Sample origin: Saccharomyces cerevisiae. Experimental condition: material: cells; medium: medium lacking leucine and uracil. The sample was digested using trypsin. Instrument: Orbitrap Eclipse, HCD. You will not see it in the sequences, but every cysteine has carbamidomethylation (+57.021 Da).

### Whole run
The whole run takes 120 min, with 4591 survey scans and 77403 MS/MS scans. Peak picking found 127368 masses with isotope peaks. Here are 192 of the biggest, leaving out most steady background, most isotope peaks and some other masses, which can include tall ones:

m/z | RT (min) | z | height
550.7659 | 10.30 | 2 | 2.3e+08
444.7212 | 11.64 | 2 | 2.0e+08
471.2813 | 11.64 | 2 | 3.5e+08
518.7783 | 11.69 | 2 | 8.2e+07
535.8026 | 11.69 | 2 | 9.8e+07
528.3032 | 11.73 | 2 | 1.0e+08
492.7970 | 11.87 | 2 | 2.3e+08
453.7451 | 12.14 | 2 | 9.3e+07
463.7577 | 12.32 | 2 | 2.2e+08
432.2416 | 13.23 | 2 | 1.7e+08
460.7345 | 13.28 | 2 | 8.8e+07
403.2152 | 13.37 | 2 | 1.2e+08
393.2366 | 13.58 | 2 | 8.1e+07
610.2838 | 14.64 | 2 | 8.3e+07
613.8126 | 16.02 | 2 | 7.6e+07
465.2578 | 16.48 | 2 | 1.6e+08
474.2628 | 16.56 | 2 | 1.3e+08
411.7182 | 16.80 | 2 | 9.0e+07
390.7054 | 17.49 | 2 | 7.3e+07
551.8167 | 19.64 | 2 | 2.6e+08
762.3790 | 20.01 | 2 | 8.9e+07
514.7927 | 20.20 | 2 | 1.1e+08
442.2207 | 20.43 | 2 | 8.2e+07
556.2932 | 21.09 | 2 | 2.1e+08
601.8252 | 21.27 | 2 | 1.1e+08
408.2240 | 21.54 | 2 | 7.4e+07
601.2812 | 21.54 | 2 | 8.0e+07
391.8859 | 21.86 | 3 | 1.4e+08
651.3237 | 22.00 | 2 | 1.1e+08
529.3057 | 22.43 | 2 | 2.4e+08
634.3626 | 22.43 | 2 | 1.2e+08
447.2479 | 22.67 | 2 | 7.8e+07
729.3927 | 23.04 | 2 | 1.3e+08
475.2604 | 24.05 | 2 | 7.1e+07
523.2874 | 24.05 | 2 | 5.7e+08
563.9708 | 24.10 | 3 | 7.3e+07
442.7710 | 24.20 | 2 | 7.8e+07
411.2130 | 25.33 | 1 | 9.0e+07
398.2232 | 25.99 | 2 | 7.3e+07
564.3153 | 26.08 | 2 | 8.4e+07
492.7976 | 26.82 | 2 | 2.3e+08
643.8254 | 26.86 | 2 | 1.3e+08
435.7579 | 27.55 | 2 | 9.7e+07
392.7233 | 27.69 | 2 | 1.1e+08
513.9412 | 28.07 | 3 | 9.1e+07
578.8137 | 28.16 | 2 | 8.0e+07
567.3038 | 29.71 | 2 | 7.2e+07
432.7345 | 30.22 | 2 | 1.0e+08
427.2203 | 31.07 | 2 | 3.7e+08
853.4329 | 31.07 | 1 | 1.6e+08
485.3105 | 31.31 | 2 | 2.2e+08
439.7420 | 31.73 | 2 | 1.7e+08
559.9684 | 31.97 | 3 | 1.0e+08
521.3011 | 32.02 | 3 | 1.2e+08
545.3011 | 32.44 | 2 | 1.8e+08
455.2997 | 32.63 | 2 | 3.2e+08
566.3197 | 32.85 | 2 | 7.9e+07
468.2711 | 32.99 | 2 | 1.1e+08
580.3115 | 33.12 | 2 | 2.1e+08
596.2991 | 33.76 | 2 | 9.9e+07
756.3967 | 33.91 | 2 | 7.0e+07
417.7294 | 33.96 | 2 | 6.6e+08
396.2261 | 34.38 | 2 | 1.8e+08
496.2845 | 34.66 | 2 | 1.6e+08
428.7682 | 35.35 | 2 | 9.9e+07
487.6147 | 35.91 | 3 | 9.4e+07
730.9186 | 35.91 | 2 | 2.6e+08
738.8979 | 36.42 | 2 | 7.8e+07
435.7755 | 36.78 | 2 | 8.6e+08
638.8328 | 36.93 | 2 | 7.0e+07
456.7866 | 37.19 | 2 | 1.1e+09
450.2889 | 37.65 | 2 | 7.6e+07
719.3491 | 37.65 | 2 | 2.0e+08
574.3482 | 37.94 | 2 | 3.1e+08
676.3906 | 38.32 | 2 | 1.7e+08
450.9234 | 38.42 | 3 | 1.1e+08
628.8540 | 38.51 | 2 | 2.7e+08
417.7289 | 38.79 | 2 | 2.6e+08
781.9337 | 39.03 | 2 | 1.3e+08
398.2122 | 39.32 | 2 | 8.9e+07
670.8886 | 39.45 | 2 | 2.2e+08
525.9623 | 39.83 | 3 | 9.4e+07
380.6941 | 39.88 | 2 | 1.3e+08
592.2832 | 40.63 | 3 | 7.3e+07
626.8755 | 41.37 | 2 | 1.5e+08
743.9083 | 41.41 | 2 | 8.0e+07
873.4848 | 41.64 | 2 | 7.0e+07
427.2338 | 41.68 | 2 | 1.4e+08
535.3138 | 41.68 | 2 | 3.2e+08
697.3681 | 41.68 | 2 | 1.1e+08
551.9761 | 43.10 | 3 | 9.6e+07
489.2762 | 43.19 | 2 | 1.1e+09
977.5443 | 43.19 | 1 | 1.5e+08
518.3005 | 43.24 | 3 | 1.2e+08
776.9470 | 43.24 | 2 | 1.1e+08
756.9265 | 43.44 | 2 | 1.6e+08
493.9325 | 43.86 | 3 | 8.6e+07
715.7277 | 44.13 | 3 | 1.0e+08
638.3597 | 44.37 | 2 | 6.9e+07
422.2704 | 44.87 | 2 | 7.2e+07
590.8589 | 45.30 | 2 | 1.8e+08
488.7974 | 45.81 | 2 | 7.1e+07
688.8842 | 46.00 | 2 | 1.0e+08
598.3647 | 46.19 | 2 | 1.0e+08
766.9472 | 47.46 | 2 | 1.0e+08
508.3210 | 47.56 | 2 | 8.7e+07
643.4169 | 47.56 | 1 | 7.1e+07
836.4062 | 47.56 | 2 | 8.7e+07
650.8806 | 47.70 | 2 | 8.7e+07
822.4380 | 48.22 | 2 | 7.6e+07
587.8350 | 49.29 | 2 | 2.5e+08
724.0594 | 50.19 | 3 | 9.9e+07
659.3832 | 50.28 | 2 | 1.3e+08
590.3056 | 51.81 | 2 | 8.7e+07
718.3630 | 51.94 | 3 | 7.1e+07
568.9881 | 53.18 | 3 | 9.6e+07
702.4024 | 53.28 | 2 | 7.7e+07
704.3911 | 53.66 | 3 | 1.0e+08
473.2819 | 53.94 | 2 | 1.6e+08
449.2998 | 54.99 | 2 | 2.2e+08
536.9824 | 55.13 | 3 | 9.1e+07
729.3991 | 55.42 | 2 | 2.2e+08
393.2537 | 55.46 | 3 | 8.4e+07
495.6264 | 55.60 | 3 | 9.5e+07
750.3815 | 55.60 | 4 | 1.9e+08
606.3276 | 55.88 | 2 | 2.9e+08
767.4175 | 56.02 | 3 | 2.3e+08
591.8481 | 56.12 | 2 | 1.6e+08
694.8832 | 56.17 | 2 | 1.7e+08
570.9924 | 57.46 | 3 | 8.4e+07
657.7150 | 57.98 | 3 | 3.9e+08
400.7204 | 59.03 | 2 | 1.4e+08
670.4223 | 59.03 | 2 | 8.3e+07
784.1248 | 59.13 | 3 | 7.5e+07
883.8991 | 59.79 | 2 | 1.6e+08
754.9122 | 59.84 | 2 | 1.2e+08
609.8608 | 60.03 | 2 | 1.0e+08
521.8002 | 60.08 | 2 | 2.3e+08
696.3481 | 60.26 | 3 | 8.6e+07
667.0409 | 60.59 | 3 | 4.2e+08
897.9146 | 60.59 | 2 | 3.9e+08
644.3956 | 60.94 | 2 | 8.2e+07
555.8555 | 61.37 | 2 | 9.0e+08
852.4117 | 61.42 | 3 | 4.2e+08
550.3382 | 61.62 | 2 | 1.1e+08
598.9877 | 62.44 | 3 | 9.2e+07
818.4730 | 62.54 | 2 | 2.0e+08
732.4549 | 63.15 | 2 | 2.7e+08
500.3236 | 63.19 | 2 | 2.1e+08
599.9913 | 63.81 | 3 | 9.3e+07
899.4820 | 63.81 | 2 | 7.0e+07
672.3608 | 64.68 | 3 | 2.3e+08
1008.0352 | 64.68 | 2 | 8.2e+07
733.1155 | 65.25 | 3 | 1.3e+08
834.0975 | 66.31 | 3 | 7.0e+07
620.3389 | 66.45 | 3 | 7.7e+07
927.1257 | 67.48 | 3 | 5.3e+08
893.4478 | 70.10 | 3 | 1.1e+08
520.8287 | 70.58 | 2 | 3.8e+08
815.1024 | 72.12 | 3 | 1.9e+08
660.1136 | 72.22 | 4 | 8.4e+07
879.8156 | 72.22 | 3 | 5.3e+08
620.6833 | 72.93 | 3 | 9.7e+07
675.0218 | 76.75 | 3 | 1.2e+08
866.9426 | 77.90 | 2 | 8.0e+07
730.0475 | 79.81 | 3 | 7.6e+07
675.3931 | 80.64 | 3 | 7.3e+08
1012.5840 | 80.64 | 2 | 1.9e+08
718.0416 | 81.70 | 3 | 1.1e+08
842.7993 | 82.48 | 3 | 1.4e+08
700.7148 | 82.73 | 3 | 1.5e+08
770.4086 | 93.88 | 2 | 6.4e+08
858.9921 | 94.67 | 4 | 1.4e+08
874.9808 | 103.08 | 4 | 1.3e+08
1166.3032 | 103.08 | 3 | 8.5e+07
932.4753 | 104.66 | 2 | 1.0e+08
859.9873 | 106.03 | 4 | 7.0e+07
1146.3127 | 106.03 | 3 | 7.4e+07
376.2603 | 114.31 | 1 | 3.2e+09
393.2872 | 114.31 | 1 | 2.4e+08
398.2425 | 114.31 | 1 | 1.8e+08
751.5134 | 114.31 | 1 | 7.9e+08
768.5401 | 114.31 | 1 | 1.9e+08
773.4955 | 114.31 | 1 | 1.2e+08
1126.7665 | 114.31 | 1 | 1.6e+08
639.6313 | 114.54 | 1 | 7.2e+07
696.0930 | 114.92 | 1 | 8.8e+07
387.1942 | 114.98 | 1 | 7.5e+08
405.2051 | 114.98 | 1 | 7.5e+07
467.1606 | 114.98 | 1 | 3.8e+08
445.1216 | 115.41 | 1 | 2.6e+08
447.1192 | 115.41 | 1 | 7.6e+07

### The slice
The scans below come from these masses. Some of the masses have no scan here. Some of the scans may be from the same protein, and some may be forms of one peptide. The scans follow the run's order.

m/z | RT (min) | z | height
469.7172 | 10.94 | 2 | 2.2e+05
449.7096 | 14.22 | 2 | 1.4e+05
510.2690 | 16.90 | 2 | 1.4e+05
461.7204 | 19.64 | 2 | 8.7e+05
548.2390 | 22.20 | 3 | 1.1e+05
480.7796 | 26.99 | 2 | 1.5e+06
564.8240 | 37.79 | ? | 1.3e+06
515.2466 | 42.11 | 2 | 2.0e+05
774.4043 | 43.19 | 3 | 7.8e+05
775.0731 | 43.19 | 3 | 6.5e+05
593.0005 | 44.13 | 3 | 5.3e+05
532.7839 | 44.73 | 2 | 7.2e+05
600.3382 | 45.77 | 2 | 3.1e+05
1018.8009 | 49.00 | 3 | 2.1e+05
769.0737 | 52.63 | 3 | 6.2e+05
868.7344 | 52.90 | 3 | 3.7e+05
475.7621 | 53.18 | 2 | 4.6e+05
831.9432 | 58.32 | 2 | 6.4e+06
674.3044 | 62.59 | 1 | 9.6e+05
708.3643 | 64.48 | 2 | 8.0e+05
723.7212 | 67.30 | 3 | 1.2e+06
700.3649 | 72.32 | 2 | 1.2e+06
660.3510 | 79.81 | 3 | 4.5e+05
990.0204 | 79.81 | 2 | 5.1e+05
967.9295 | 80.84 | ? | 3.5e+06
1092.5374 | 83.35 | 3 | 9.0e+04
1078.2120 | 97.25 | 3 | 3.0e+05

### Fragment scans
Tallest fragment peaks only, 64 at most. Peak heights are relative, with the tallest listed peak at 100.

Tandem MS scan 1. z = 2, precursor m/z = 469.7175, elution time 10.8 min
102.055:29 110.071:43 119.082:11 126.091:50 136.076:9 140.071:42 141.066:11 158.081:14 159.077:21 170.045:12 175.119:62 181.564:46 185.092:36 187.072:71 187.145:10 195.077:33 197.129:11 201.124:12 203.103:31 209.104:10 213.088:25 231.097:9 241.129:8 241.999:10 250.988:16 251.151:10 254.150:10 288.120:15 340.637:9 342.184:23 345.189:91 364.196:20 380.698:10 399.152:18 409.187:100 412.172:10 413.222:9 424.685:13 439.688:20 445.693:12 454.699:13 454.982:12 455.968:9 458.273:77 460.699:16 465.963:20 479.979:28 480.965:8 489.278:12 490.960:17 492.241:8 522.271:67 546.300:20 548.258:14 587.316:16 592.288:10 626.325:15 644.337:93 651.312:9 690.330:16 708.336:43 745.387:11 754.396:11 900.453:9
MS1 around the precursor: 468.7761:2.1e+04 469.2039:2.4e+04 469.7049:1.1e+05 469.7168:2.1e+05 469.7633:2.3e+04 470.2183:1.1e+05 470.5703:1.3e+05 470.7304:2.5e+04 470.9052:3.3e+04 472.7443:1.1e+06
Candidate peptides:
- ETGEISM[+15.9949]R | very strong
From: Ribosome biogenesis protein SSF1 (SSF1, P38789) (or a close relative)
Peak annotations: a(1) at 102.055; y(1) at 175.119; a(2) at 203.103; b(2)-H2O at 213.088; b(2) at 231.097; b(3) at 288.120; y(3)-CH4SO at 345.189; b(4)-H2O at 399.152; y(3) at 409.187; y(4)-CH4SO at 458.273; y(4) at 522.271; y(5)-CH4SO at 587.316; y(6)-CH4SO at 644.337; y(5) at 651.312; y(6)-H2O at 690.330; y(6) at 708.336; y(7)-CH4SO at 745.387

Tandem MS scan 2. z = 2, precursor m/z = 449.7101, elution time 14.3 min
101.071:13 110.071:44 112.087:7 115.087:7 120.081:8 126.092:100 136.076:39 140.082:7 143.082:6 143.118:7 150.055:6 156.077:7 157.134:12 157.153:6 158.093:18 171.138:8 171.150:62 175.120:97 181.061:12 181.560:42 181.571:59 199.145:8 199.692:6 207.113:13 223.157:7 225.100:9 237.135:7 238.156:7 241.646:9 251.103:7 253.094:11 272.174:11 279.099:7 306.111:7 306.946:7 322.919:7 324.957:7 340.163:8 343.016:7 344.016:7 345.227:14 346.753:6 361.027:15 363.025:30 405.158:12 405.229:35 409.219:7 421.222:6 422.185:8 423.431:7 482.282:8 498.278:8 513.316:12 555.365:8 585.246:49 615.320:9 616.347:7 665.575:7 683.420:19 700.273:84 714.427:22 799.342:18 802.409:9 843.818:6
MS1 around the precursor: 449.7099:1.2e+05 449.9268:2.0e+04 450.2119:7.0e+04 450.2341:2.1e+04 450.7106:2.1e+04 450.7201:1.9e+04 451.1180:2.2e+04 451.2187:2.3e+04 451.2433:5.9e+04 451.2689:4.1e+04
Candidate peptides:
- VVDYSCR | very strong
From: FKBP12-associated protein 1 (FAP1, P53971)
Peak annotations: imm(R-NH3) at 112.087; imm(Y) at 136.076; y(1)-NH3 at 158.093; a(2) at 171.150; y(1) at 175.120; b(2) at 199.145; y(3)-NH3 at 405.158; y(3) at 422.185; y(4) at 585.246; y(5) at 700.273; y(6) at 799.342

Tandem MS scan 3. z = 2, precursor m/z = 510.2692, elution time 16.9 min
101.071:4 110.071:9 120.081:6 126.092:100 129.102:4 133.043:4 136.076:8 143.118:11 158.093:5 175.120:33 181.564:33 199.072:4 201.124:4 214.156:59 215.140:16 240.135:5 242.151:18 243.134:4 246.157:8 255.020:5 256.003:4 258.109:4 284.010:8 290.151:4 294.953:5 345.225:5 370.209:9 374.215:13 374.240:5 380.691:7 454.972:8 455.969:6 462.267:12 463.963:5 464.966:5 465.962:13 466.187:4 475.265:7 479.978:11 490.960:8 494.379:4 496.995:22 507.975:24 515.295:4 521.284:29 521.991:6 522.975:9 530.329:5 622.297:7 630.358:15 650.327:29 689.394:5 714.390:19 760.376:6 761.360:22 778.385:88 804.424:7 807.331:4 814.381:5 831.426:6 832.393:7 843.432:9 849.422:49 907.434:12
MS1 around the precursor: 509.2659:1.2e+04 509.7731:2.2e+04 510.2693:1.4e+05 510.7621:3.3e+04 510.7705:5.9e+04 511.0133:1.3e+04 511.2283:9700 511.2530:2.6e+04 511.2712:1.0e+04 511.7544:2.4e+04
Candidate peptides:
- K[+42.0106]AQEFQAR | very strong
From: FKBP12-associated protein 1 (FAP1, P53971)
Peak annotations: imm(Q) at 101.071; imm(F) at 120.081; imm(K(ac)-NH3) at 126.092; a(1) at 143.118; y(1)-NH3 at 158.093; y(1) at 175.120; a(2) at 214.156; b(2) at 242.151; y(2) at 246.157; int(QE) at 258.109; b(3) at 370.209; y(3) at 374.215; y(6)-H2O(2+) at 380.691; y(4) at 521.284; y(5) at 650.327; y(6)-H2O at 760.376; y(6)-NH3 at 761.360; y(6) at 778.385; y(7)-NH3 at 832.393; y(7) at 849.422

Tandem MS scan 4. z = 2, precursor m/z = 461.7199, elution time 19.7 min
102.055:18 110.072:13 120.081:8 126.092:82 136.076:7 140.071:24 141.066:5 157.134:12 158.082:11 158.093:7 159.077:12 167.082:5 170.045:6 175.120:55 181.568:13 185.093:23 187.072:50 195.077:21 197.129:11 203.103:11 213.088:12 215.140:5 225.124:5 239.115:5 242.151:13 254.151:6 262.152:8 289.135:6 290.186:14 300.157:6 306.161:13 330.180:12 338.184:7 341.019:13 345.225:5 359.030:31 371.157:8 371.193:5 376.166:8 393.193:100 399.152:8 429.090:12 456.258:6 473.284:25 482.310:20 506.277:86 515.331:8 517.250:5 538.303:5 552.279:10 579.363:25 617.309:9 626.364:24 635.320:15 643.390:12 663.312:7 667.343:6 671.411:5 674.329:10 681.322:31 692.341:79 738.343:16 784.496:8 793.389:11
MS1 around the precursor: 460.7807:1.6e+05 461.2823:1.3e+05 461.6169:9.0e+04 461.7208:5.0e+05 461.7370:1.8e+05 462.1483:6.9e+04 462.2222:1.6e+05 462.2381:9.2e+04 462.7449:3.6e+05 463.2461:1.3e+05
Compared with scan 1, the neutral mass is about 16.00 Da lighter. The peaks in common include that scan's y(1). Moved by the same mass: that scan's y(3) to 393.193, y(4) to 506.277, y(5) to 635.320, y(6) to 692.341.
Candidate peptides:
- ETGEISMR | very strong
From: Ribosome biogenesis protein SSF1 (SSF1, P38789) (or a close relative)
Peak annotations: a(1) at 102.055; int(TG-H2O) at 141.066; y(1)-NH3 at 158.093; int(TG) at 159.077; y(1) at 175.120; int(GE) at 187.072; a(2) at 203.103; b(2)-H2O at 213.088; y(2)-NH3 at 289.135; int(GEI) at 300.157; y(2) at 306.161; y(3)-NH3 at 376.166; y(3) at 393.193; b(4)-H2O at 399.152; y(4) at 506.277; y(5)-H2O at 617.309; y(5) at 635.320; y(6)-H2O at 674.329; y(6) at 692.341; y(7) at 793.389

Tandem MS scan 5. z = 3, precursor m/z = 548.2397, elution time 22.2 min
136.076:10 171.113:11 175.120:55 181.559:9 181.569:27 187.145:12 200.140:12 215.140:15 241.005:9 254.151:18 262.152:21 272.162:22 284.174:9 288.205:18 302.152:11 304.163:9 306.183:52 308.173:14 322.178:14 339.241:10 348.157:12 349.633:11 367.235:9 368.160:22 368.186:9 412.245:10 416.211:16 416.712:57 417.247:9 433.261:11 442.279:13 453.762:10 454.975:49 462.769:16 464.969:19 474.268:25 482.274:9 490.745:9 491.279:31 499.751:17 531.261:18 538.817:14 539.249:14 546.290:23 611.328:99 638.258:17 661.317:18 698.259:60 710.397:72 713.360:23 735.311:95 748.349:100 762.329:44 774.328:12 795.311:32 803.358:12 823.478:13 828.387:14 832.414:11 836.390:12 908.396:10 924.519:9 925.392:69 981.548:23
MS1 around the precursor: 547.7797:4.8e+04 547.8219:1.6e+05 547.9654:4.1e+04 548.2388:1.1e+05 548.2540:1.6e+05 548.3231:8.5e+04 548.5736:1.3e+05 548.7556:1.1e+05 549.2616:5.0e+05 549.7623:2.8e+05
Candidate peptides:
- K[+42.0106]HCDDPIPTCDSR | very strong
From: FKBP12-associated protein 1 (FAP1, P53971)
Peak annotations: y(1) at 175.120; y(2) at 262.152; b(2) at 308.173; b(5)(2+) at 349.633; y(6)(2+) at 368.160; y(5) at 638.258; b(5) at 698.259; y(6) at 735.311; b(6) at 795.311; b(7) at 908.396

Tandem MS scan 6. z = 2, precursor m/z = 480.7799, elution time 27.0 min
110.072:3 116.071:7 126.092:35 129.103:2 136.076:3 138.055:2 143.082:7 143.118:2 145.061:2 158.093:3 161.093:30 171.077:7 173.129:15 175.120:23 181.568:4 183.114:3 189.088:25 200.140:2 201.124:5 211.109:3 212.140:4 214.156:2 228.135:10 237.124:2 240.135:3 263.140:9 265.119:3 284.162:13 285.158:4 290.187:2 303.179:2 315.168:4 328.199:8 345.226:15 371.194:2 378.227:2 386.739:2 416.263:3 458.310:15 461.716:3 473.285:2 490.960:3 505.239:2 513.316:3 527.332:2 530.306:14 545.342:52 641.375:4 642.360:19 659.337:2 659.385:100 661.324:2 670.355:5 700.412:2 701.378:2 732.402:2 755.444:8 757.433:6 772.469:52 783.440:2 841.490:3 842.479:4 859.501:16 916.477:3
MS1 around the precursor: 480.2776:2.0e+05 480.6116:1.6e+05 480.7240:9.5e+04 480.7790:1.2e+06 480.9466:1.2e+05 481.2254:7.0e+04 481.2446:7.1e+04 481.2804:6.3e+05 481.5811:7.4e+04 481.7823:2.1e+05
Candidate peptides:
- TSLNSIK[+42.0106]R | very strong
From: Ribosome biogenesis protein SSF1 (SSF1, P38789) (or a close relative)
Peak annotations: imm(K(ac)-NH3) at 126.092; imm(K(ac)) at 143.118; y(1)-NH3 at 158.093; a(2) at 161.093; b(2)-H2O at 171.077; int(SL-CO) at 173.129; y(1) at 175.120; int(SL-H2O) at 183.114; b(2) at 189.088; int(LN-CO) at 200.140; int(SL) at 201.124; int(LN) at 228.135; b(3)-H2O at 284.162; int(SLN) at 315.168; y(2)-NH3 at 328.199; y(2) at 345.226; y(6)-NH3(2+) at 378.227; y(6)(2+) at 386.739; y(3) at 458.310; y(4)-H2O at 527.332; y(4) at 545.342; y(5)-H2O at 641.375; y(5)-NH3 at 642.360; y(5) at 659.385; y(6)-NH3 at 755.444; y(6) at 772.469; y(7)-H2O at 841.490; y(7)-NH3 at 842.479; y(7) at 859.501

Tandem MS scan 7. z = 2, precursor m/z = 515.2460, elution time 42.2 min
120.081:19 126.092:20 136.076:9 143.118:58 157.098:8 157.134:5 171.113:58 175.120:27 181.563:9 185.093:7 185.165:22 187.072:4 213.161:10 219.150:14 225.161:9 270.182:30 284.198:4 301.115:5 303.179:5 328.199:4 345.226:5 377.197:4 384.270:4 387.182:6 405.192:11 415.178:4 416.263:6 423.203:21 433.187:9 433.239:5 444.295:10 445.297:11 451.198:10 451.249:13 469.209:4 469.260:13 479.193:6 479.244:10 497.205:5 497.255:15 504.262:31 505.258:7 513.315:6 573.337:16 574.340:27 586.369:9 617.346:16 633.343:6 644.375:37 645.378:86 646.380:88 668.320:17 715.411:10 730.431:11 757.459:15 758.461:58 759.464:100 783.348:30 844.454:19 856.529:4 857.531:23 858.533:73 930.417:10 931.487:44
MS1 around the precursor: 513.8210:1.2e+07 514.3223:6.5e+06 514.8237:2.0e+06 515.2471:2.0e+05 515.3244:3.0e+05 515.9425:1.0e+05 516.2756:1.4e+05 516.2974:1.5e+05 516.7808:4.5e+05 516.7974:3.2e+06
Candidate peptides:
- VFDYGCIR | strong
From: FKBP12-associated protein 1 (FAP1, P53971)
Peak annotations: imm(F) at 120.081; imm(Y) at 136.076; y(1) at 175.120; a(2) at 219.150; y(4) at 505.258; y(5) at 668.320; y(6) at 783.348; y(7) at 930.417

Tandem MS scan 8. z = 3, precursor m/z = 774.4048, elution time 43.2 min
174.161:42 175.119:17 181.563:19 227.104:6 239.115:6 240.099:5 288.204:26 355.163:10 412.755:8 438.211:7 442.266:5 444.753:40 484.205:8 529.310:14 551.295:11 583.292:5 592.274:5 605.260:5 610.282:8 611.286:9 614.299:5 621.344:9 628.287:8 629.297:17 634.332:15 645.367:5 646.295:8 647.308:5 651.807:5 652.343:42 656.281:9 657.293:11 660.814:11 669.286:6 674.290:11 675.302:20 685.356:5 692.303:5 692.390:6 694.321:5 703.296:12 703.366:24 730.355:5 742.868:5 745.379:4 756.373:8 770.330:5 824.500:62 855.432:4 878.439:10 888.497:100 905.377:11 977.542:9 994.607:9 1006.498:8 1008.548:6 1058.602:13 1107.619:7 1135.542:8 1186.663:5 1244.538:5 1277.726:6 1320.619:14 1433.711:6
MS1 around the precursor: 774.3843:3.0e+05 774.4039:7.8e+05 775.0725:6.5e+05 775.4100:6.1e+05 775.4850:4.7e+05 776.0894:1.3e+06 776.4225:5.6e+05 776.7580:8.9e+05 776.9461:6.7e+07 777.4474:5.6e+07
Candidate peptides:
- THAQLTPEQEQGIPK[+42.0106]SM[+15.9949]VIR | very strong
From: Ribosome biogenesis protein SSF1 (SSF1, P38789)
Peak annotations: y(1) at 175.119; int(PE) at 227.104; b(2) at 239.115; y(2) at 288.204; int(PEQ) at 355.163; y(7)-CH4SO(2+) at 412.755; b(4) at 438.211; y(7)(2+) at 444.753; int(PEQE) at 484.205; b(5) at 551.295; y(5) at 621.344; b(6)-H2O at 634.332; b(12)-H2O(2+) at 651.807; b(6) at 652.343; b(12)(2+) at 660.814; int(PEQEQG) at 669.286; y(7)-CH4SO at 824.500; b(8) at 878.439; y(7) at 888.497; y(9)-CH4SO at 994.607; b(9) at 1006.498; y(9) at 1058.602; b(10) at 1135.542; y(10) at 1186.663; b(12) at 1320.619; b(13) at 1433.711

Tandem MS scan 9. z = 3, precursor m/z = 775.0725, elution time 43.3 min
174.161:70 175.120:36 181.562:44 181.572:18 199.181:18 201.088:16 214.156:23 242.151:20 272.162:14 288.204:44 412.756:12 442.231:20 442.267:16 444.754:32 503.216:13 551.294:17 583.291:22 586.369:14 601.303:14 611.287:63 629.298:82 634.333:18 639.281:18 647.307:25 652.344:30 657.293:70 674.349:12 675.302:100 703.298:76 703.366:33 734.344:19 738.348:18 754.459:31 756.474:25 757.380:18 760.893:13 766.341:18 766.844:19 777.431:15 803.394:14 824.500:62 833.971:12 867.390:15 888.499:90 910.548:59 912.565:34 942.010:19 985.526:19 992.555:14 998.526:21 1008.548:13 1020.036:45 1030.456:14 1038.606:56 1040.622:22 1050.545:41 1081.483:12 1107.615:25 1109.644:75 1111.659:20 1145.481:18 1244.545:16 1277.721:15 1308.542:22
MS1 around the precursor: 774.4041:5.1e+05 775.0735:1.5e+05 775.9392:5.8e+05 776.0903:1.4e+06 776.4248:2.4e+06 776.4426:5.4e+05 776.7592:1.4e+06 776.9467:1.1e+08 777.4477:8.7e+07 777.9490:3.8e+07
Candidate peptides:
- THAQLTPEQEQGIPK[+42.0106]SM[+15.9949]VIR via the M+2 peak | moderate
From: Ribosome biogenesis protein SSF1 (SSF1, P38789), if the peptide is right
Peak annotations: y(1) at 175.120; y(2) at 288.204; y(7)-CH4SO(2+) at 412.756; y(7)(2+) at 444.754; b(5) at 551.294; b(6)-H2O at 634.333; b(6) at 652.344; y(7)-CH4SO at 824.500; y(7) at 888.499

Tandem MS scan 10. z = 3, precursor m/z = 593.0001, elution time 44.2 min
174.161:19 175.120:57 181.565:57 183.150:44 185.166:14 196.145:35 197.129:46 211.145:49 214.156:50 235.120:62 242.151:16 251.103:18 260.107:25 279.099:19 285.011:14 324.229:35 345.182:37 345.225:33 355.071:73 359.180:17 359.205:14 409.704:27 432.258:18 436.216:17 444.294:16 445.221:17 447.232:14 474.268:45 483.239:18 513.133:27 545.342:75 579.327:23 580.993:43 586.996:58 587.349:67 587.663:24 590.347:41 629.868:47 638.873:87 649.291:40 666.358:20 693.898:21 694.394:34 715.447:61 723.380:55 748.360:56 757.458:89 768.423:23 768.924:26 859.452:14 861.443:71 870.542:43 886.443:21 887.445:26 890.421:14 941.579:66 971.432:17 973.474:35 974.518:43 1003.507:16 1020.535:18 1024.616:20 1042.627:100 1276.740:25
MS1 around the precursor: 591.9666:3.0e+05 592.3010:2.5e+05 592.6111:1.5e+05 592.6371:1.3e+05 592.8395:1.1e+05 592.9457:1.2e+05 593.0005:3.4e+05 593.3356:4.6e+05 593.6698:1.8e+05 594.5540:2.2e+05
Candidate peptides:
- QIMQPHTAIK[+42.0106]LK[+42.0106]ER | strong
From: Ribosome biogenesis protein SSF1 (SSF1, P38789)
Peak annotations: y(1) at 175.120; a(2) at 214.156; int(PH) at 235.120; b(2) at 242.151; int(MQ) at 260.107; b(6)-H2O(2+) at 359.180; b(7)-H2O(2+) at 409.704; b(8)-H2O(2+) at 445.221; y(3) at 474.268; b(4)-H2O at 483.239; p-H2O(3+) at 586.996; y(4) at 587.349; y(9)(2+) at 590.347; y(10)-H2O(2+) at 629.868; y(10)(2+) at 638.873; y(11)-H2O(2+) at 693.898; y(11)-NH3(2+) at 694.394; y(5) at 757.458; y(12)(2+) at 768.423; y(12)(2+) M+1 at 768.924; y(6) at 870.542; b(8)-NH3 at 890.421; y(7) at 941.579; b(9)-NH3 at 1003.507; b(9) at 1020.535; y(8)-H2O at 1024.616; y(8) at 1042.627; y(10) at 1276.740

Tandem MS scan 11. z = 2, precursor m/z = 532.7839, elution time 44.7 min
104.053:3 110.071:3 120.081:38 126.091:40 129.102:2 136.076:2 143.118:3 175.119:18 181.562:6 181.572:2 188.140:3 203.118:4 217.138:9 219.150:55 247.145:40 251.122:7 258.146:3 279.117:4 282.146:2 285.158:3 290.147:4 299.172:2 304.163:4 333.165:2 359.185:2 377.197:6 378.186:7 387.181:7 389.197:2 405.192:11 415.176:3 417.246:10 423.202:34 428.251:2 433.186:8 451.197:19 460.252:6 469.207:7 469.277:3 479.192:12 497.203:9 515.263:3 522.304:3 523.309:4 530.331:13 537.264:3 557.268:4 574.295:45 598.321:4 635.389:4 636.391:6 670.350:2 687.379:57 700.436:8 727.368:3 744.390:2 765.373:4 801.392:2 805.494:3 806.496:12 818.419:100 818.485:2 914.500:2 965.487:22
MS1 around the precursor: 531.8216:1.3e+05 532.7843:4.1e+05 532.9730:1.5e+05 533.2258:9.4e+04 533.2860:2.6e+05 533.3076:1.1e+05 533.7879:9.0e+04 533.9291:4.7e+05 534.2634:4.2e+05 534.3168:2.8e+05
Candidate peptides:
- VFMINK[+42.0106]DR | very strong
From: Ribosome biogenesis protein SSF1 (SSF1, P38789)
Peak annotations: imm(M) at 104.053; imm(F) at 120.081; imm(K(ac)-NH3) at 126.091; imm(K(ac)) at 143.118; y(1) at 175.119; a(2) at 219.150; b(2) at 247.145; int(FM-CO) at 251.122; int(FM) at 279.117; int(NK[+42.0106]) at 285.158; y(2) at 290.147; b(3) at 378.186; y(3) at 460.252; y(4)-NH3 at 557.268; y(4) at 574.295; y(5)-NH3 at 670.350; y(5) at 687.379; y(6)-NH3 at 801.392; y(6) at 818.419; y(7) at 965.487

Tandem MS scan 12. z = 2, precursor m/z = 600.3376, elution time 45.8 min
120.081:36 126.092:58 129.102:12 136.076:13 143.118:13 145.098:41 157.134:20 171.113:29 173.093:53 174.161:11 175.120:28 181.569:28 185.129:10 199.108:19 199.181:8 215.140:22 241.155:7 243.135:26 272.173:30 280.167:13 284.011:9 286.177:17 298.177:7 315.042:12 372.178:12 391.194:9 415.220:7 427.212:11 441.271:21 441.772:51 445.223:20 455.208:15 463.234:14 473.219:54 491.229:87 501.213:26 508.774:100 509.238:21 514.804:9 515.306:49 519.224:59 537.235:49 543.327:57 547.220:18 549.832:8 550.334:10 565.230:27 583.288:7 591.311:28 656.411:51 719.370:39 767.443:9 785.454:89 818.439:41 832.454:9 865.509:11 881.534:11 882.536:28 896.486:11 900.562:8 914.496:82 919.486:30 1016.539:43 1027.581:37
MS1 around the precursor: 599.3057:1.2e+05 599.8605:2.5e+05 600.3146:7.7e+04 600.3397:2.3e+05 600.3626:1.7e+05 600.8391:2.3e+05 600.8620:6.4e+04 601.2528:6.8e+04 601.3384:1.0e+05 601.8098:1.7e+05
Candidate peptides:
- TALEELTK[+42.0106]PR | very strong
From: FKBP12-associated protein 1 (FAP1, P53971)
Peak annotations: imm(K(ac)-NH3) at 126.092; imm(K(ac)) at 143.118; a(2) at 145.098; b(2) at 173.093; y(1) at 175.120; y(2) at 272.173; b(3) at 286.177; int(LEE) at 372.178; b(4) at 415.220; y(4) at 543.327; y(5) at 656.411; y(6)-H2O at 767.443; y(6) at 785.454; y(7)-H2O at 896.486; y(7) at 914.496; y(8) at 1027.581

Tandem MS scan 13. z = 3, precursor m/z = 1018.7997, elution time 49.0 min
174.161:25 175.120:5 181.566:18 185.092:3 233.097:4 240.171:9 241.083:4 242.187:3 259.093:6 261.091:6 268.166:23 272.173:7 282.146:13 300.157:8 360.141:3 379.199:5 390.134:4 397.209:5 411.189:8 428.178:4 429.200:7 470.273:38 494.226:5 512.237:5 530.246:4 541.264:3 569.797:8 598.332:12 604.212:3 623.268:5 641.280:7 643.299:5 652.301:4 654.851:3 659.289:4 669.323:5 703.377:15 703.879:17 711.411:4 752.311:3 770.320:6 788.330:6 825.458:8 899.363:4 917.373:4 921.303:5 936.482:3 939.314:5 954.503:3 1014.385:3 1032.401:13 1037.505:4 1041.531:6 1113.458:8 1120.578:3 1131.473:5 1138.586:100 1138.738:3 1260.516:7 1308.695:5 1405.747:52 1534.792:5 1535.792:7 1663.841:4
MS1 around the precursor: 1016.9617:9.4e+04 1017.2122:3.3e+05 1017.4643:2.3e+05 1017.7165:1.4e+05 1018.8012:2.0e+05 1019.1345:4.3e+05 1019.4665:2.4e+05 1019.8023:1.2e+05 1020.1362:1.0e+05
Candidate peptides:
- EK[+42.0106]ETEEEDVEMEEPK[+42.0106]PSENLQPTPR | strong
From: Ribosome biogenesis protein SSF1 (SSF1, P38789)
Peak annotations: y(1) at 175.120; int(PS) at 185.092; int(EM-CO) at 233.097; int(PK[+42.0106]-CO) at 240.171; int(EE-H2O) at 241.083; int(EE) at 259.093; int(EM) at 261.091; int(PK[+42.0106]) at 268.166; y(2) at 272.173; b(2)-H2O at 282.146; b(2) at 300.157; int(ETE) at 360.141; int(EPK[+42.0106]-H2O) at 379.199; int(EME) at 390.134; int(EPK[+42.0106]) at 397.209; b(3)-H2O at 411.189; int(PSEN) at 428.178; b(3) at 429.200; y(4) at 470.273; b(4)-H2O at 512.237; b(4) at 530.246; int(PSENL) at 541.264; y(10)(2+) at 569.797; y(5) at 598.332; b(5)-H2O at 641.280; y(11)(2+) at 654.851; b(5) at 659.289; int(PSENLQ) at 669.323; y(12)(2+) at 703.377; y(12)(2+) M+1 at 703.879; y(6) at 711.411; b(6)-H2O at 770.320; b(6) at 788.330; y(7) at 825.458; b(7)-H2O at 899.363; b(7) at 917.373; y(8) at 954.503; b(8)-H2O at 1014.385; b(8) at 1032.401; y(9) at 1041.531; b(9)-H2O at 1113.458; y(10)-H2O at 1120.578; b(9) at 1131.473; y(10) at 1138.586; b(10) at 1260.516; y(11) at 1308.695; y(12) at 1405.747; y(13) at 1534.792; y(13) M+1 at 1535.792; y(14) at 1663.841

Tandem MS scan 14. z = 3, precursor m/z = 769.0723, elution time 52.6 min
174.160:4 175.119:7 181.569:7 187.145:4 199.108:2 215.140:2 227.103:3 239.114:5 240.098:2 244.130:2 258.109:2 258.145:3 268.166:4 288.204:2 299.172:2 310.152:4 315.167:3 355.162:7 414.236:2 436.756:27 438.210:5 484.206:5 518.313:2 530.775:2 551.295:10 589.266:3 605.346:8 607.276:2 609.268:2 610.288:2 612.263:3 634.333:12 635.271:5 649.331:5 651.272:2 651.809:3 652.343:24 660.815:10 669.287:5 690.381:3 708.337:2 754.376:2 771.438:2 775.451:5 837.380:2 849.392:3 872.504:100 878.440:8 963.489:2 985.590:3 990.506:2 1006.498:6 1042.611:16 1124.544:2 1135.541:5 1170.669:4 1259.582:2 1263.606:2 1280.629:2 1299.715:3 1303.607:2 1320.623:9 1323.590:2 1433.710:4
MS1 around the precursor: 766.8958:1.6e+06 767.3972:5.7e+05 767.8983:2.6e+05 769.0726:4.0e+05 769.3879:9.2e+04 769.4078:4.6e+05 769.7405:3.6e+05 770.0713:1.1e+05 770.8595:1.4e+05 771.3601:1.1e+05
Relative to scan 8, this peptide measures about 16.00 Da lighter. Recurring here: that scan's b(8), b(9), b(10), b(12), b(12)(2+), b(13), y(1) and y(2). Moved by the same mass, divided by the ion's charge: scan 8's y(5) to 605.346, y(7) to 872.504, y(7)(2+) to 436.756, y(9) to 1042.611, y(10) to 1170.669.
Candidate peptides:
- THAQLTPEQEQGIPK[+42.0106]SMVIR | very strong
From: Ribosome biogenesis protein SSF1 (SSF1, P38789)
Peak annotations: y(1) at 175.119; int(LT-CO) at 187.145; int(TP) at 199.108; int(LT) at 215.140; int(PE) at 227.103; b(2) at 239.114; int(EQ-H2O) at 240.098; int(EQ) at 258.109; int(K[+42.0106]S) at 258.145; int(PK[+42.0106]) at 268.166; y(2) at 288.204; int(QGI) at 299.172; b(3) at 310.152; int(PEQ) at 355.162; int(AQLT) at 414.236; y(7)(2+) at 436.756; b(4) at 438.210; int(PEQE) at 484.206; y(4) at 518.313; b(5) at 551.295; y(5) at 605.346; int(PEQEQ) at 612.263; b(6)-H2O at 634.333; b(12)-H2O(2+) at 651.809; b(6) at 652.343; b(12)(2+) at 660.815; int(PEQEQG) at 669.287; y(6) at 775.451; y(7) at 872.504; b(8) at 878.440; y(8) at 985.590; b(9) at 1006.498; y(9) at 1042.611; b(10) at 1135.541; y(10) at 1170.669; b(11) at 1263.606; y(11) at 1299.715; b(12)-NH3 at 1303.607; b(12) at 1320.623; b(13) at 1433.710

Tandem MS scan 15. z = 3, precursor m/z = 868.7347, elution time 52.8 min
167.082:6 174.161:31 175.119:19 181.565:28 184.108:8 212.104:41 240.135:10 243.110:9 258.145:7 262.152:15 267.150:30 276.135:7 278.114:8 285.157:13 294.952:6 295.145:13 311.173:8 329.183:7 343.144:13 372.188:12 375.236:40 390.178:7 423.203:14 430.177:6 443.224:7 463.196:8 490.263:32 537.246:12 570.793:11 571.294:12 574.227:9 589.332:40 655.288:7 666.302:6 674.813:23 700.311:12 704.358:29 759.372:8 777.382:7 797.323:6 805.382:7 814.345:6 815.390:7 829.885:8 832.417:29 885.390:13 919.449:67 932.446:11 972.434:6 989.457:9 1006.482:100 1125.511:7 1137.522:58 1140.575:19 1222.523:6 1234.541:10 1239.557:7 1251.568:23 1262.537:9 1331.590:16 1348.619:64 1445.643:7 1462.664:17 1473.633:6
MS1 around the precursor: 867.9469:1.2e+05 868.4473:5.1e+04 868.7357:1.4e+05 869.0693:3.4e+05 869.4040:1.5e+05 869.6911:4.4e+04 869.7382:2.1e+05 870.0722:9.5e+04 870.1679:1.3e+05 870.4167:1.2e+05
Candidate peptides:
- FFQNYNASK[+42.0106]NPNMSSQDVDLSR | very strong
From: Carrier protein YMC2, mitochondrial (YMC2, P38087)
Peak annotations: y(1) at 175.119; int(NP-CO) at 184.108; int(NP) at 212.104; int(SK[+42.0106]-H2O) at 240.135; int(QN) at 243.110; int(SK[+42.0106]) at 258.145; y(2) at 262.152; a(2) at 267.150; int(FQ) at 276.135; int(NY) at 278.114; int(K[+42.0106]N) at 285.157; b(2) at 295.145; int(ASK[+42.0106]-H2O) at 311.173; int(ASK[+42.0106]) at 329.183; int(PNM) at 343.144; int(SK[+42.0106]N) at 372.188; y(3) at 375.236; int(FQN) at 390.178; b(3) at 423.203; int(PNMS) at 430.177; int(NASK[+42.0106]) at 443.224; int(NYNA) at 463.196; y(4) at 490.263; b(4) at 537.246; y(5) at 589.332; y(12)-NH3(2+) at 666.302; y(12)(2+) at 674.813; b(5) at 700.311; y(6) at 704.358; b(6)-NH3 at 797.323; y(7)-NH3 at 815.390; y(7) at 832.417; b(7) at 885.390; y(8) at 919.449; y(9)-NH3 at 989.457; y(9) at 1006.482; b(9)-NH3 at 1125.511; y(10) at 1137.522; y(11)-NH3 at 1234.541; b(10)-NH3 at 1239.557; y(11) at 1251.568; y(12)-NH3 at 1331.590; y(12) at 1348.619; y(13)-NH3 at 1445.643; y(13) at 1462.664

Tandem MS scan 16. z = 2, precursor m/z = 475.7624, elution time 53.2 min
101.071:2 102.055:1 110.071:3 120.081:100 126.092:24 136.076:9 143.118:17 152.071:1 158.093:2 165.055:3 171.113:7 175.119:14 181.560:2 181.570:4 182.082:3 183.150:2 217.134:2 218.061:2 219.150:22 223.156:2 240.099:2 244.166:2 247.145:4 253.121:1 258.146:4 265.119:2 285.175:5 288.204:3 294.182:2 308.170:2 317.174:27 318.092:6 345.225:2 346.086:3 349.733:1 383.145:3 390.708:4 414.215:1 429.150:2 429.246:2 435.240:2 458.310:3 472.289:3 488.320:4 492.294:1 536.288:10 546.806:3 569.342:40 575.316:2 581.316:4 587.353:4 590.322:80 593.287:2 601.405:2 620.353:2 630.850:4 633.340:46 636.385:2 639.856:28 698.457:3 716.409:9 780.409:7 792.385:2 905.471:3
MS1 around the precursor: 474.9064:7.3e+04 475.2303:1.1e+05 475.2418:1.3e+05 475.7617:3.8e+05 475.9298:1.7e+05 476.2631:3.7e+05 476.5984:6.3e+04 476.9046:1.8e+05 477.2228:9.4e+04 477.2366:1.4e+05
Candidate peptides:
- GLFPTM[+15.9949]IR | weak
- GLFPTM[+15.9949]LR | weak
Leucine and isoleucine cannot be told apart here.
From: Carrier protein YMC2, mitochondrial (YMC2, P38087)
Peak annotations (first sequence): imm(F) at 120.081; a(2) at 143.118; y(1)-NH3 at 158.093; b(2) at 171.113; y(1) at 175.119; y(5)-CH4SO(2+) at 285.175; y(2) at 288.204; y(5)-H2O(2+) at 308.170; y(5)(2+) at 317.174; y(6)(2+) at 390.708; y(3) at 435.240; y(4)-CH4SO at 472.289; y(4) at 536.288; y(5)-CH4SO at 569.342; y(5) at 633.340; y(6)-CH4SO at 716.409; y(6) at 780.409

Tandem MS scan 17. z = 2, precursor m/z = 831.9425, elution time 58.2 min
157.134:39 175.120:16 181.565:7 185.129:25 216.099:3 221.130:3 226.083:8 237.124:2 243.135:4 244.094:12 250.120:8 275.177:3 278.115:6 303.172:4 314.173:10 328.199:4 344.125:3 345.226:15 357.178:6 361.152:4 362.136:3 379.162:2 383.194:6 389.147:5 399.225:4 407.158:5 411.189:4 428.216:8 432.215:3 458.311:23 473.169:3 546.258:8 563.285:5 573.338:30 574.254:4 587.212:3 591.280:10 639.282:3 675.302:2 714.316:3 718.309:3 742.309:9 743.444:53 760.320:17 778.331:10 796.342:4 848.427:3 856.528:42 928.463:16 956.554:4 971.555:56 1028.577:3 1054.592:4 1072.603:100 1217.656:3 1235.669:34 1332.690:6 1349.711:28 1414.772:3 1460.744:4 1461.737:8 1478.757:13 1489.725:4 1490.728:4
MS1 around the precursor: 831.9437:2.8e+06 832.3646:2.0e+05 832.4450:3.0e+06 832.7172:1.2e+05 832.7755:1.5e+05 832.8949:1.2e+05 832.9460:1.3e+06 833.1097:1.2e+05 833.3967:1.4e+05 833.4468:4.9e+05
Candidate peptides: unknown

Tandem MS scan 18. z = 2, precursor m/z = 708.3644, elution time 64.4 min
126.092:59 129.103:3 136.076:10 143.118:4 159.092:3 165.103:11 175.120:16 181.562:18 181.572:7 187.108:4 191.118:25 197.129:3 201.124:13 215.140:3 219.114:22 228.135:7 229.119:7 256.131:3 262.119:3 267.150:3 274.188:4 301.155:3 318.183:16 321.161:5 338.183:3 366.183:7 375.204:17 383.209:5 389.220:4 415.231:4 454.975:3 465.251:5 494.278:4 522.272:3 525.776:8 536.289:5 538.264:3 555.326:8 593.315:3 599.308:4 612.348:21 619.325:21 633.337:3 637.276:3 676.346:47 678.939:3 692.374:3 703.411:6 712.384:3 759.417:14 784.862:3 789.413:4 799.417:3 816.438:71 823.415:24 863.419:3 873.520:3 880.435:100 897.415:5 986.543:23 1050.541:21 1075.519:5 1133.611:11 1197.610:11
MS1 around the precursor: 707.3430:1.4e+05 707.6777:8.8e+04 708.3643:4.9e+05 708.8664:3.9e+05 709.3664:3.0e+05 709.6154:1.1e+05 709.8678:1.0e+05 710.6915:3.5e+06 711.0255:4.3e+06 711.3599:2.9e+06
Candidate peptides:
- AFFK[+42.0106]GFGPTM[+15.9949]VR | very strong
From: Carrier protein YMC2, mitochondrial (YMC2, P38087)
Peak annotations: imm(K(ac)-NH3) at 126.092; imm(K(ac)) at 143.118; y(1) at 175.120; a(2) at 191.118; b(2) at 219.114; int(K[+42.0106]G) at 228.135; int(GPT) at 256.131; int(GFG) at 262.119; y(2) at 274.188; int(FK[+42.0106]) at 318.183; a(3) at 338.183; b(3) at 366.183; int(FK[+42.0106]G) at 375.204; int(FFK[+42.0106]) at 465.251; y(4) at 522.272; y(9)(2+) at 525.776; b(4) at 536.289; y(5)-CH4SO at 555.326; b(5) at 593.315; y(10)(2+) at 599.308; y(6)-CH4SO at 612.348; y(5) at 619.325; y(6) at 676.346; y(7)-CH4SO at 759.417; y(8)-CH4SO at 816.438; y(7) at 823.415; y(8) at 880.435; y(9)-CH4SO at 986.543; y(9) at 1050.541; y(10)-CH4SO at 1133.611; y(10) at 1197.610

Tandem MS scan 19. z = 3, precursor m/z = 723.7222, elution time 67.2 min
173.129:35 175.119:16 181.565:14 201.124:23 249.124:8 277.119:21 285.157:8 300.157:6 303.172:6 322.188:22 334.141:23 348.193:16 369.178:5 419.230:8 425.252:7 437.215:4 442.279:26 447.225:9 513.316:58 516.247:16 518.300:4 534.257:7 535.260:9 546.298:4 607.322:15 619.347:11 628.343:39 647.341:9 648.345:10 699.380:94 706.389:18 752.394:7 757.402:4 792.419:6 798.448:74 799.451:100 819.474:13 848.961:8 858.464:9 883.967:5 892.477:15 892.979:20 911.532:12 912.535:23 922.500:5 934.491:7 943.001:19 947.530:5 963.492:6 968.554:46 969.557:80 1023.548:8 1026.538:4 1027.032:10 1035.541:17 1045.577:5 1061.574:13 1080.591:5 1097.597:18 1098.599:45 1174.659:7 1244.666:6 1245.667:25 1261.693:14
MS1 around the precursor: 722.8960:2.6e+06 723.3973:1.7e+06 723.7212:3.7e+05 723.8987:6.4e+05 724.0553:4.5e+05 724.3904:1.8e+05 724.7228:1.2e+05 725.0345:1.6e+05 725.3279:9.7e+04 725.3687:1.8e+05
Candidate peptides:
- VGQTSLANHSLNQLVK[+42.0106]DFR | very strong
From: Ribosome biogenesis protein SSF1 (SSF1, P38789) (or a close relative)
Peak annotations: y(1) at 175.119; b(3) at 285.157; y(2) at 322.188; b(4)-NH3 at 369.178; y(3) at 437.215; y(4) at 607.322; y(5) at 706.389; y(13)(2+) at 792.419; y(6) at 819.474; y(14)(2+) at 848.961; b(16)-NH3(2+) at 858.464; y(15)-NH3(2+) at 883.967; y(15)(2+) at 892.477; y(15)(2+) M+1 at 892.979; y(16)-NH3(2+) at 934.491; y(16)(2+) at 943.001; y(7) at 947.530; y(18)-H2O(2+) at 1026.538; y(18)-NH3(2+) at 1027.032; y(18)(2+) at 1035.541; y(8) at 1061.574; y(9) at 1174.659; y(10)-NH3 at 1244.666; y(10) at 1261.693

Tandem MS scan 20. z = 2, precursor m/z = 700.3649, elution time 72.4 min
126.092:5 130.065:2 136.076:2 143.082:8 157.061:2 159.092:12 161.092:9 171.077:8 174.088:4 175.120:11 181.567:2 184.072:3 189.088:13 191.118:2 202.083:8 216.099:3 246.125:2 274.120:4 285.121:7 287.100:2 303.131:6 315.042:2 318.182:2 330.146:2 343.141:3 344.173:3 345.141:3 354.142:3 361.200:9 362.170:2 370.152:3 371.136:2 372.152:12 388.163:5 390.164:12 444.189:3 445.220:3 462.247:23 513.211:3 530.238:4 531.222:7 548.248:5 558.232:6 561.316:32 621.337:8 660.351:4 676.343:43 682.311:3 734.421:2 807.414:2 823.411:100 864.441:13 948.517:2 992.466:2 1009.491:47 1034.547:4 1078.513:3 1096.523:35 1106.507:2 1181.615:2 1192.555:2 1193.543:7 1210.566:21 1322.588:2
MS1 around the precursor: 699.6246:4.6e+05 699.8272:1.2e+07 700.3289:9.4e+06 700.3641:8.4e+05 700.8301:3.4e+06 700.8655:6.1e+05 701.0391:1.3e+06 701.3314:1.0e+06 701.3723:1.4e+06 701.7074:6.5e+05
Against scan 18, the neutral mass is about 16.00 Da lighter. The peaks in common include scan 18's y(1). Moved by the same mass: that scan's y(6) to 660.351, y(7) to 807.414, y(8) to 864.441, y(9) to 1034.547, y(10) to 1181.615.
Candidate peptides:
- AFFK[+42.0106]GFGPTMVR | strong
From: Carrier protein YMC2, mitochondrial (YMC2, P38087)
Peak annotations: imm(K(ac)-NH3) at 126.092; y(1) at 175.120; a(2) at 191.118; y(6) at 660.351; y(7) at 807.414; y(8) at 864.441; y(9) at 1034.547; y(10) at 1181.615
Further peaks fit a co-eluting peptide: STNSWFDVTWR, 2+, precursor 699.83. Ions: b(2) at 189.088; b(3) at 303.131; y(2) at 361.200; b(4) at 390.164; y(3) at 462.247; y(4) at 561.316; y(5) at 676.343; y(6) at 823.411; y(7) at 1009.491; y(8) at 1096.523; y(9) at 1210.566

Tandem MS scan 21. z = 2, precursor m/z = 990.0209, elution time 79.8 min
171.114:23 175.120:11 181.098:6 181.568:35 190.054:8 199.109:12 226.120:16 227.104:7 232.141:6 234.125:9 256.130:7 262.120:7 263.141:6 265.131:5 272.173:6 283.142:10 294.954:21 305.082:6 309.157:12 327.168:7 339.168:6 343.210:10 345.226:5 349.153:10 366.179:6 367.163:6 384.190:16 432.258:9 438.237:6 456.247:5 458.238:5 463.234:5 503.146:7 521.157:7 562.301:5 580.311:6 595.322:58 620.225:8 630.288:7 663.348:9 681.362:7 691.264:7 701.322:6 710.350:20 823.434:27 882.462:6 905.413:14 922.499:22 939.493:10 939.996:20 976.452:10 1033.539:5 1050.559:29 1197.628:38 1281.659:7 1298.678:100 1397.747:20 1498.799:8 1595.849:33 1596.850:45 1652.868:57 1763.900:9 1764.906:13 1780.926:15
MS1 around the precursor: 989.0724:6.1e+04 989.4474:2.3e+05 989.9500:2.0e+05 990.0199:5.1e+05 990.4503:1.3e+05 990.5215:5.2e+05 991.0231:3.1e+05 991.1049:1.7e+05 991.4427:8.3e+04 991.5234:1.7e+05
Candidate peptides:
- TPQGPTVTFQVLDYSLGR | very strong
From: Ribosome biogenesis protein SSF1 (SSF1, P38789) (or a close relative)
Peak annotations: a(2) at 171.114; y(1) at 175.120; b(2)-H2O at 181.098; b(2) at 199.109; int(PQ) at 226.120; y(2) at 232.141; int(GPT) at 256.130; int(PQG) at 283.142; b(3)-H2O at 309.157; b(3) at 327.168; y(3) at 345.226; b(4)-H2O at 366.179; b(4)-NH3 at 367.163; b(4) at 384.190; y(4) at 432.258; int(QVLD) at 456.247; b(5)-H2O at 463.234; int(PQGPTV) at 580.311; y(5) at 595.322; b(7)-H2O at 663.348; b(7) at 681.362; y(6) at 710.350; y(7) at 823.434; y(16)-NH3(2+) at 882.462; y(8) at 922.499; y(17)(2+) at 939.493; y(17)(2+) M+1 at 939.996; y(9)-NH3 at 1033.539; y(9) at 1050.559; y(10) at 1197.628; y(11)-NH3 at 1281.659; y(11) at 1298.678; y(12) at 1397.747; y(13) at 1498.799; y(14) at 1595.849; y(14) M+1 at 1596.850; y(15) at 1652.868; y(16)-NH3 at 1763.900; y(16)-NH3 M+1 at 1764.906; y(16) at 1780.926

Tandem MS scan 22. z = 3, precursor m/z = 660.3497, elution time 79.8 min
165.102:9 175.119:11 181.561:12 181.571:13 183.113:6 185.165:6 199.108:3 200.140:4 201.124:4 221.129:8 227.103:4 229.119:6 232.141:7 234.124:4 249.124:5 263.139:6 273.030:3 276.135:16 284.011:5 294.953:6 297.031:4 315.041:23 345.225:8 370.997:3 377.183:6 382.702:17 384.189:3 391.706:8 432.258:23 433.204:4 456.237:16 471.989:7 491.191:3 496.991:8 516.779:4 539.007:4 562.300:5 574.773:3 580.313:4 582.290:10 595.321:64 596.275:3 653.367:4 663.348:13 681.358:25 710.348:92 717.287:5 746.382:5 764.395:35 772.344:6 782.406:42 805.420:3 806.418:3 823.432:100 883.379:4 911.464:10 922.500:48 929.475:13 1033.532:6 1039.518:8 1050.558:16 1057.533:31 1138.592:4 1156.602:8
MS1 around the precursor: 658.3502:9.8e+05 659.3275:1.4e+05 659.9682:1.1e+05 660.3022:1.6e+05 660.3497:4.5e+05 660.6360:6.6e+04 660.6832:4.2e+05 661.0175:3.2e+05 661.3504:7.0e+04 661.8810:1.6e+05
Same neutral mass as scan 21, in a different charge state and at about the same time. The peaks in common include scan 21's y(2), y(3), y(4), y(5), y(6), y(7), y(8) and y(9).
Candidate peptides:
- TPQGPTVTFQVLDYSLGR | very strong
From: Ribosome biogenesis protein SSF1 (SSF1, P38789) (or a close relative)
Peak annotations: y(1) at 175.119; int(TV-H2O) at 183.113; b(2) at 199.108; int(TV) at 201.124; int(TF-CO) at 221.129; int(LD) at 229.119; y(2) at 232.141; int(TF) at 249.124; int(FQ) at 276.135; y(3) at 345.225; int(TFQ) at 377.183; b(4) at 384.189; y(4) at 432.258; y(9)-H2O(2+) at 516.779; int(PQGPTV) at 580.313; b(6) at 582.290; y(5) at 595.321; a(7) at 653.367; b(7)-H2O at 663.348; b(7) at 681.358; y(6) at 710.348; b(8)-H2O at 764.395; b(8) at 782.406; y(7)-H2O at 805.420; y(7)-H2O M+1 at 806.418; y(7) at 823.432; b(9)-H2O at 911.464; y(8) at 922.500; b(9) at 929.475; y(9)-NH3 at 1033.532; b(10)-H2O at 1039.518; y(9) at 1050.558; b(10) at 1057.533; b(11)-H2O at 1138.592; b(11) at 1156.602

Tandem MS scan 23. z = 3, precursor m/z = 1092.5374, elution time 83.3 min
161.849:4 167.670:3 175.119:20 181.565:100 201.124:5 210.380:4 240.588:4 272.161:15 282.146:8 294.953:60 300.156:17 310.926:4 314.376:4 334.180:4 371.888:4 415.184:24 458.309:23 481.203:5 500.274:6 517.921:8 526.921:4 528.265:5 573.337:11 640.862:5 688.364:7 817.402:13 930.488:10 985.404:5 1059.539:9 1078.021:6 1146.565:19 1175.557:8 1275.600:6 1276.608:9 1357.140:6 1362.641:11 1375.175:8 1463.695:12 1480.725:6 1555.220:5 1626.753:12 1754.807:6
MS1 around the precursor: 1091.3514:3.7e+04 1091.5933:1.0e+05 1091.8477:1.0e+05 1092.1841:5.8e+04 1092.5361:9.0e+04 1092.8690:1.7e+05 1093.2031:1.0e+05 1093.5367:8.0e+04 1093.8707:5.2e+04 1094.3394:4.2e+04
Candidate peptides:
- K[+42.0106]EDISSLILDHDLGAYTSESEIEDDAIVR | strong
From: Ribosome biogenesis protein SSF1 (SSF1, P38789) (or a close relative)
Peak annotations: y(1) at 175.119; int(IS) at 201.124; a(2) at 272.161; b(2)-H2O at 282.146; b(2) at 300.156; b(3) at 415.184; y(4) at 458.309; int(LDHD) at 481.203; a(4) at 500.274; b(4) at 528.265; y(5) at 573.337; y(6) at 688.364; y(7) at 817.402; y(8) at 930.488; y(9) at 1059.539; y(10) at 1146.565; y(11) at 1275.600; y(11) M+1 at 1276.608; y(12) at 1362.641; y(13) at 1463.695; y(14) at 1626.753; y(16) at 1754.807

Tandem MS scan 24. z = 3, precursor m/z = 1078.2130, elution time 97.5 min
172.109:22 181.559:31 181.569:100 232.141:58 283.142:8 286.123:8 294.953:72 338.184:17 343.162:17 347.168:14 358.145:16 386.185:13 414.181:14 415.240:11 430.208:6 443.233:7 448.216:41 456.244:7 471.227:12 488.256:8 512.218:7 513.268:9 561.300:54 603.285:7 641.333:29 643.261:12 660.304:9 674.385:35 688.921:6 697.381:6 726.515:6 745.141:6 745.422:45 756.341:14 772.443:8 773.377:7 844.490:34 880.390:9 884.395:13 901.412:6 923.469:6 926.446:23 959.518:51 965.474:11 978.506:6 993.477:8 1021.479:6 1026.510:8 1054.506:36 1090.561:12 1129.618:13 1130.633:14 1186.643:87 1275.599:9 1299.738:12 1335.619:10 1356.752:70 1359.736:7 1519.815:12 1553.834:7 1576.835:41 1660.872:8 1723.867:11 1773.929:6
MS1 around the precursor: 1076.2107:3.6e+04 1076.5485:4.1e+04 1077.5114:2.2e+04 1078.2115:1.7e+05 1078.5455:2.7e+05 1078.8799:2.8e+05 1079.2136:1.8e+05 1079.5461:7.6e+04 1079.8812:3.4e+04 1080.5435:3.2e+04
Candidate peptides: none found

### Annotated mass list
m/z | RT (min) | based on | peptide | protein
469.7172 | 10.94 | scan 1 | ETGEISM[+15.9949]R | SSF1 (or a close relative)
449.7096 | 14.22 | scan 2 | VVDYSCR | FAP1
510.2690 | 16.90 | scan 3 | K[+42.0106]AQEFQAR | FAP1
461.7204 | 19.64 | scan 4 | ETGEISMR | SSF1 (or a close relative)
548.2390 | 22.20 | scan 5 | K[+42.0106]HCDDPIPTCDSR | FAP1
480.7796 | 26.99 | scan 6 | TSLNSIK[+42.0106]R | SSF1 (or a close relative)
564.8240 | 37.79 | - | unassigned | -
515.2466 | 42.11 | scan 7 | VFDYGCIR | FAP1
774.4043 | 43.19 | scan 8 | THAQLTPEQEQGIPK[+42.0106]SM[+15.9949]VIR | SSF1
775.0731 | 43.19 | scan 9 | THAQLTPEQEQGIPK[+42.0106]SM[+15.9949]VIR via the M+2 peak (uncertain) | SSF1, if the peptide is right
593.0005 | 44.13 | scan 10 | QIMQPHTAIK[+42.0106]LK[+42.0106]ER | SSF1
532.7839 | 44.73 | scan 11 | VFMINK[+42.0106]DR | SSF1
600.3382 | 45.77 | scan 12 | TALEELTK[+42.0106]PR | FAP1
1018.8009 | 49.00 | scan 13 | EK[+42.0106]ETEEEDVEMEEPK[+42.0106]PSENLQPTPR | SSF1
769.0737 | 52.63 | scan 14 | THAQLTPEQEQGIPK[+42.0106]SMVIR | SSF1
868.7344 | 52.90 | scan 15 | FFQNYNASK[+42.0106]NPNMSSQDVDLSR | YMC2
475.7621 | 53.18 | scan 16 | GLFPTM[+15.9949]IR (I or L uncertain) | YMC2
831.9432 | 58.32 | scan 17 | unassigned | -
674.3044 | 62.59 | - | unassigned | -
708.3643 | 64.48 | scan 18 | AFFK[+42.0106]GFGPTM[+15.9949]VR | YMC2
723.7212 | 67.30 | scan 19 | VGQTSLANHSLNQLVK[+42.0106]DFR | SSF1 (or a close relative)
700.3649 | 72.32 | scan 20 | AFFK[+42.0106]GFGPTMVR | YMC2
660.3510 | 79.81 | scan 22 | TPQGPTVTFQVLDYSLGR | SSF1 (or a close relative)
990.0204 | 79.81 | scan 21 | TPQGPTVTFQVLDYSLGR | SSF1 (or a close relative)
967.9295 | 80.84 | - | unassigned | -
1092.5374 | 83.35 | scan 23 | K[+42.0106]EDISSLILDHDLGAYTSESEIEDDAIVR | SSF1 (or a close relative)
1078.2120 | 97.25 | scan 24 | unassigned | -

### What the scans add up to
- Scans 1, 4, 6, 8, 10, 11, 13, 14, 19, 21, 22 and 23: 9 peptides of Ribosome biogenesis protein SSF1 (SSF1, P38789). These scans cover residues 10-62, 101-118, 181-204, 239-267 and 298-322 of its 453 residues. 5 of the peptides could also come from a close relative. Scan 9 may belong here too.
- Scans 2, 3, 5, 7 and 12: 5 peptides of FKBP12-associated protein 1 (FAP1, P53971). These scans cover residues 90-97, 292-298, 333-355 and 825-832 of its 965 residues.
- Scans 15, 16, 18 and 20: 3 peptides of Carrier protein YMC2, mitochondrial (YMC2, P38087). These scans cover residues 115-136, 201-208 and 296-307 of its 329 residues.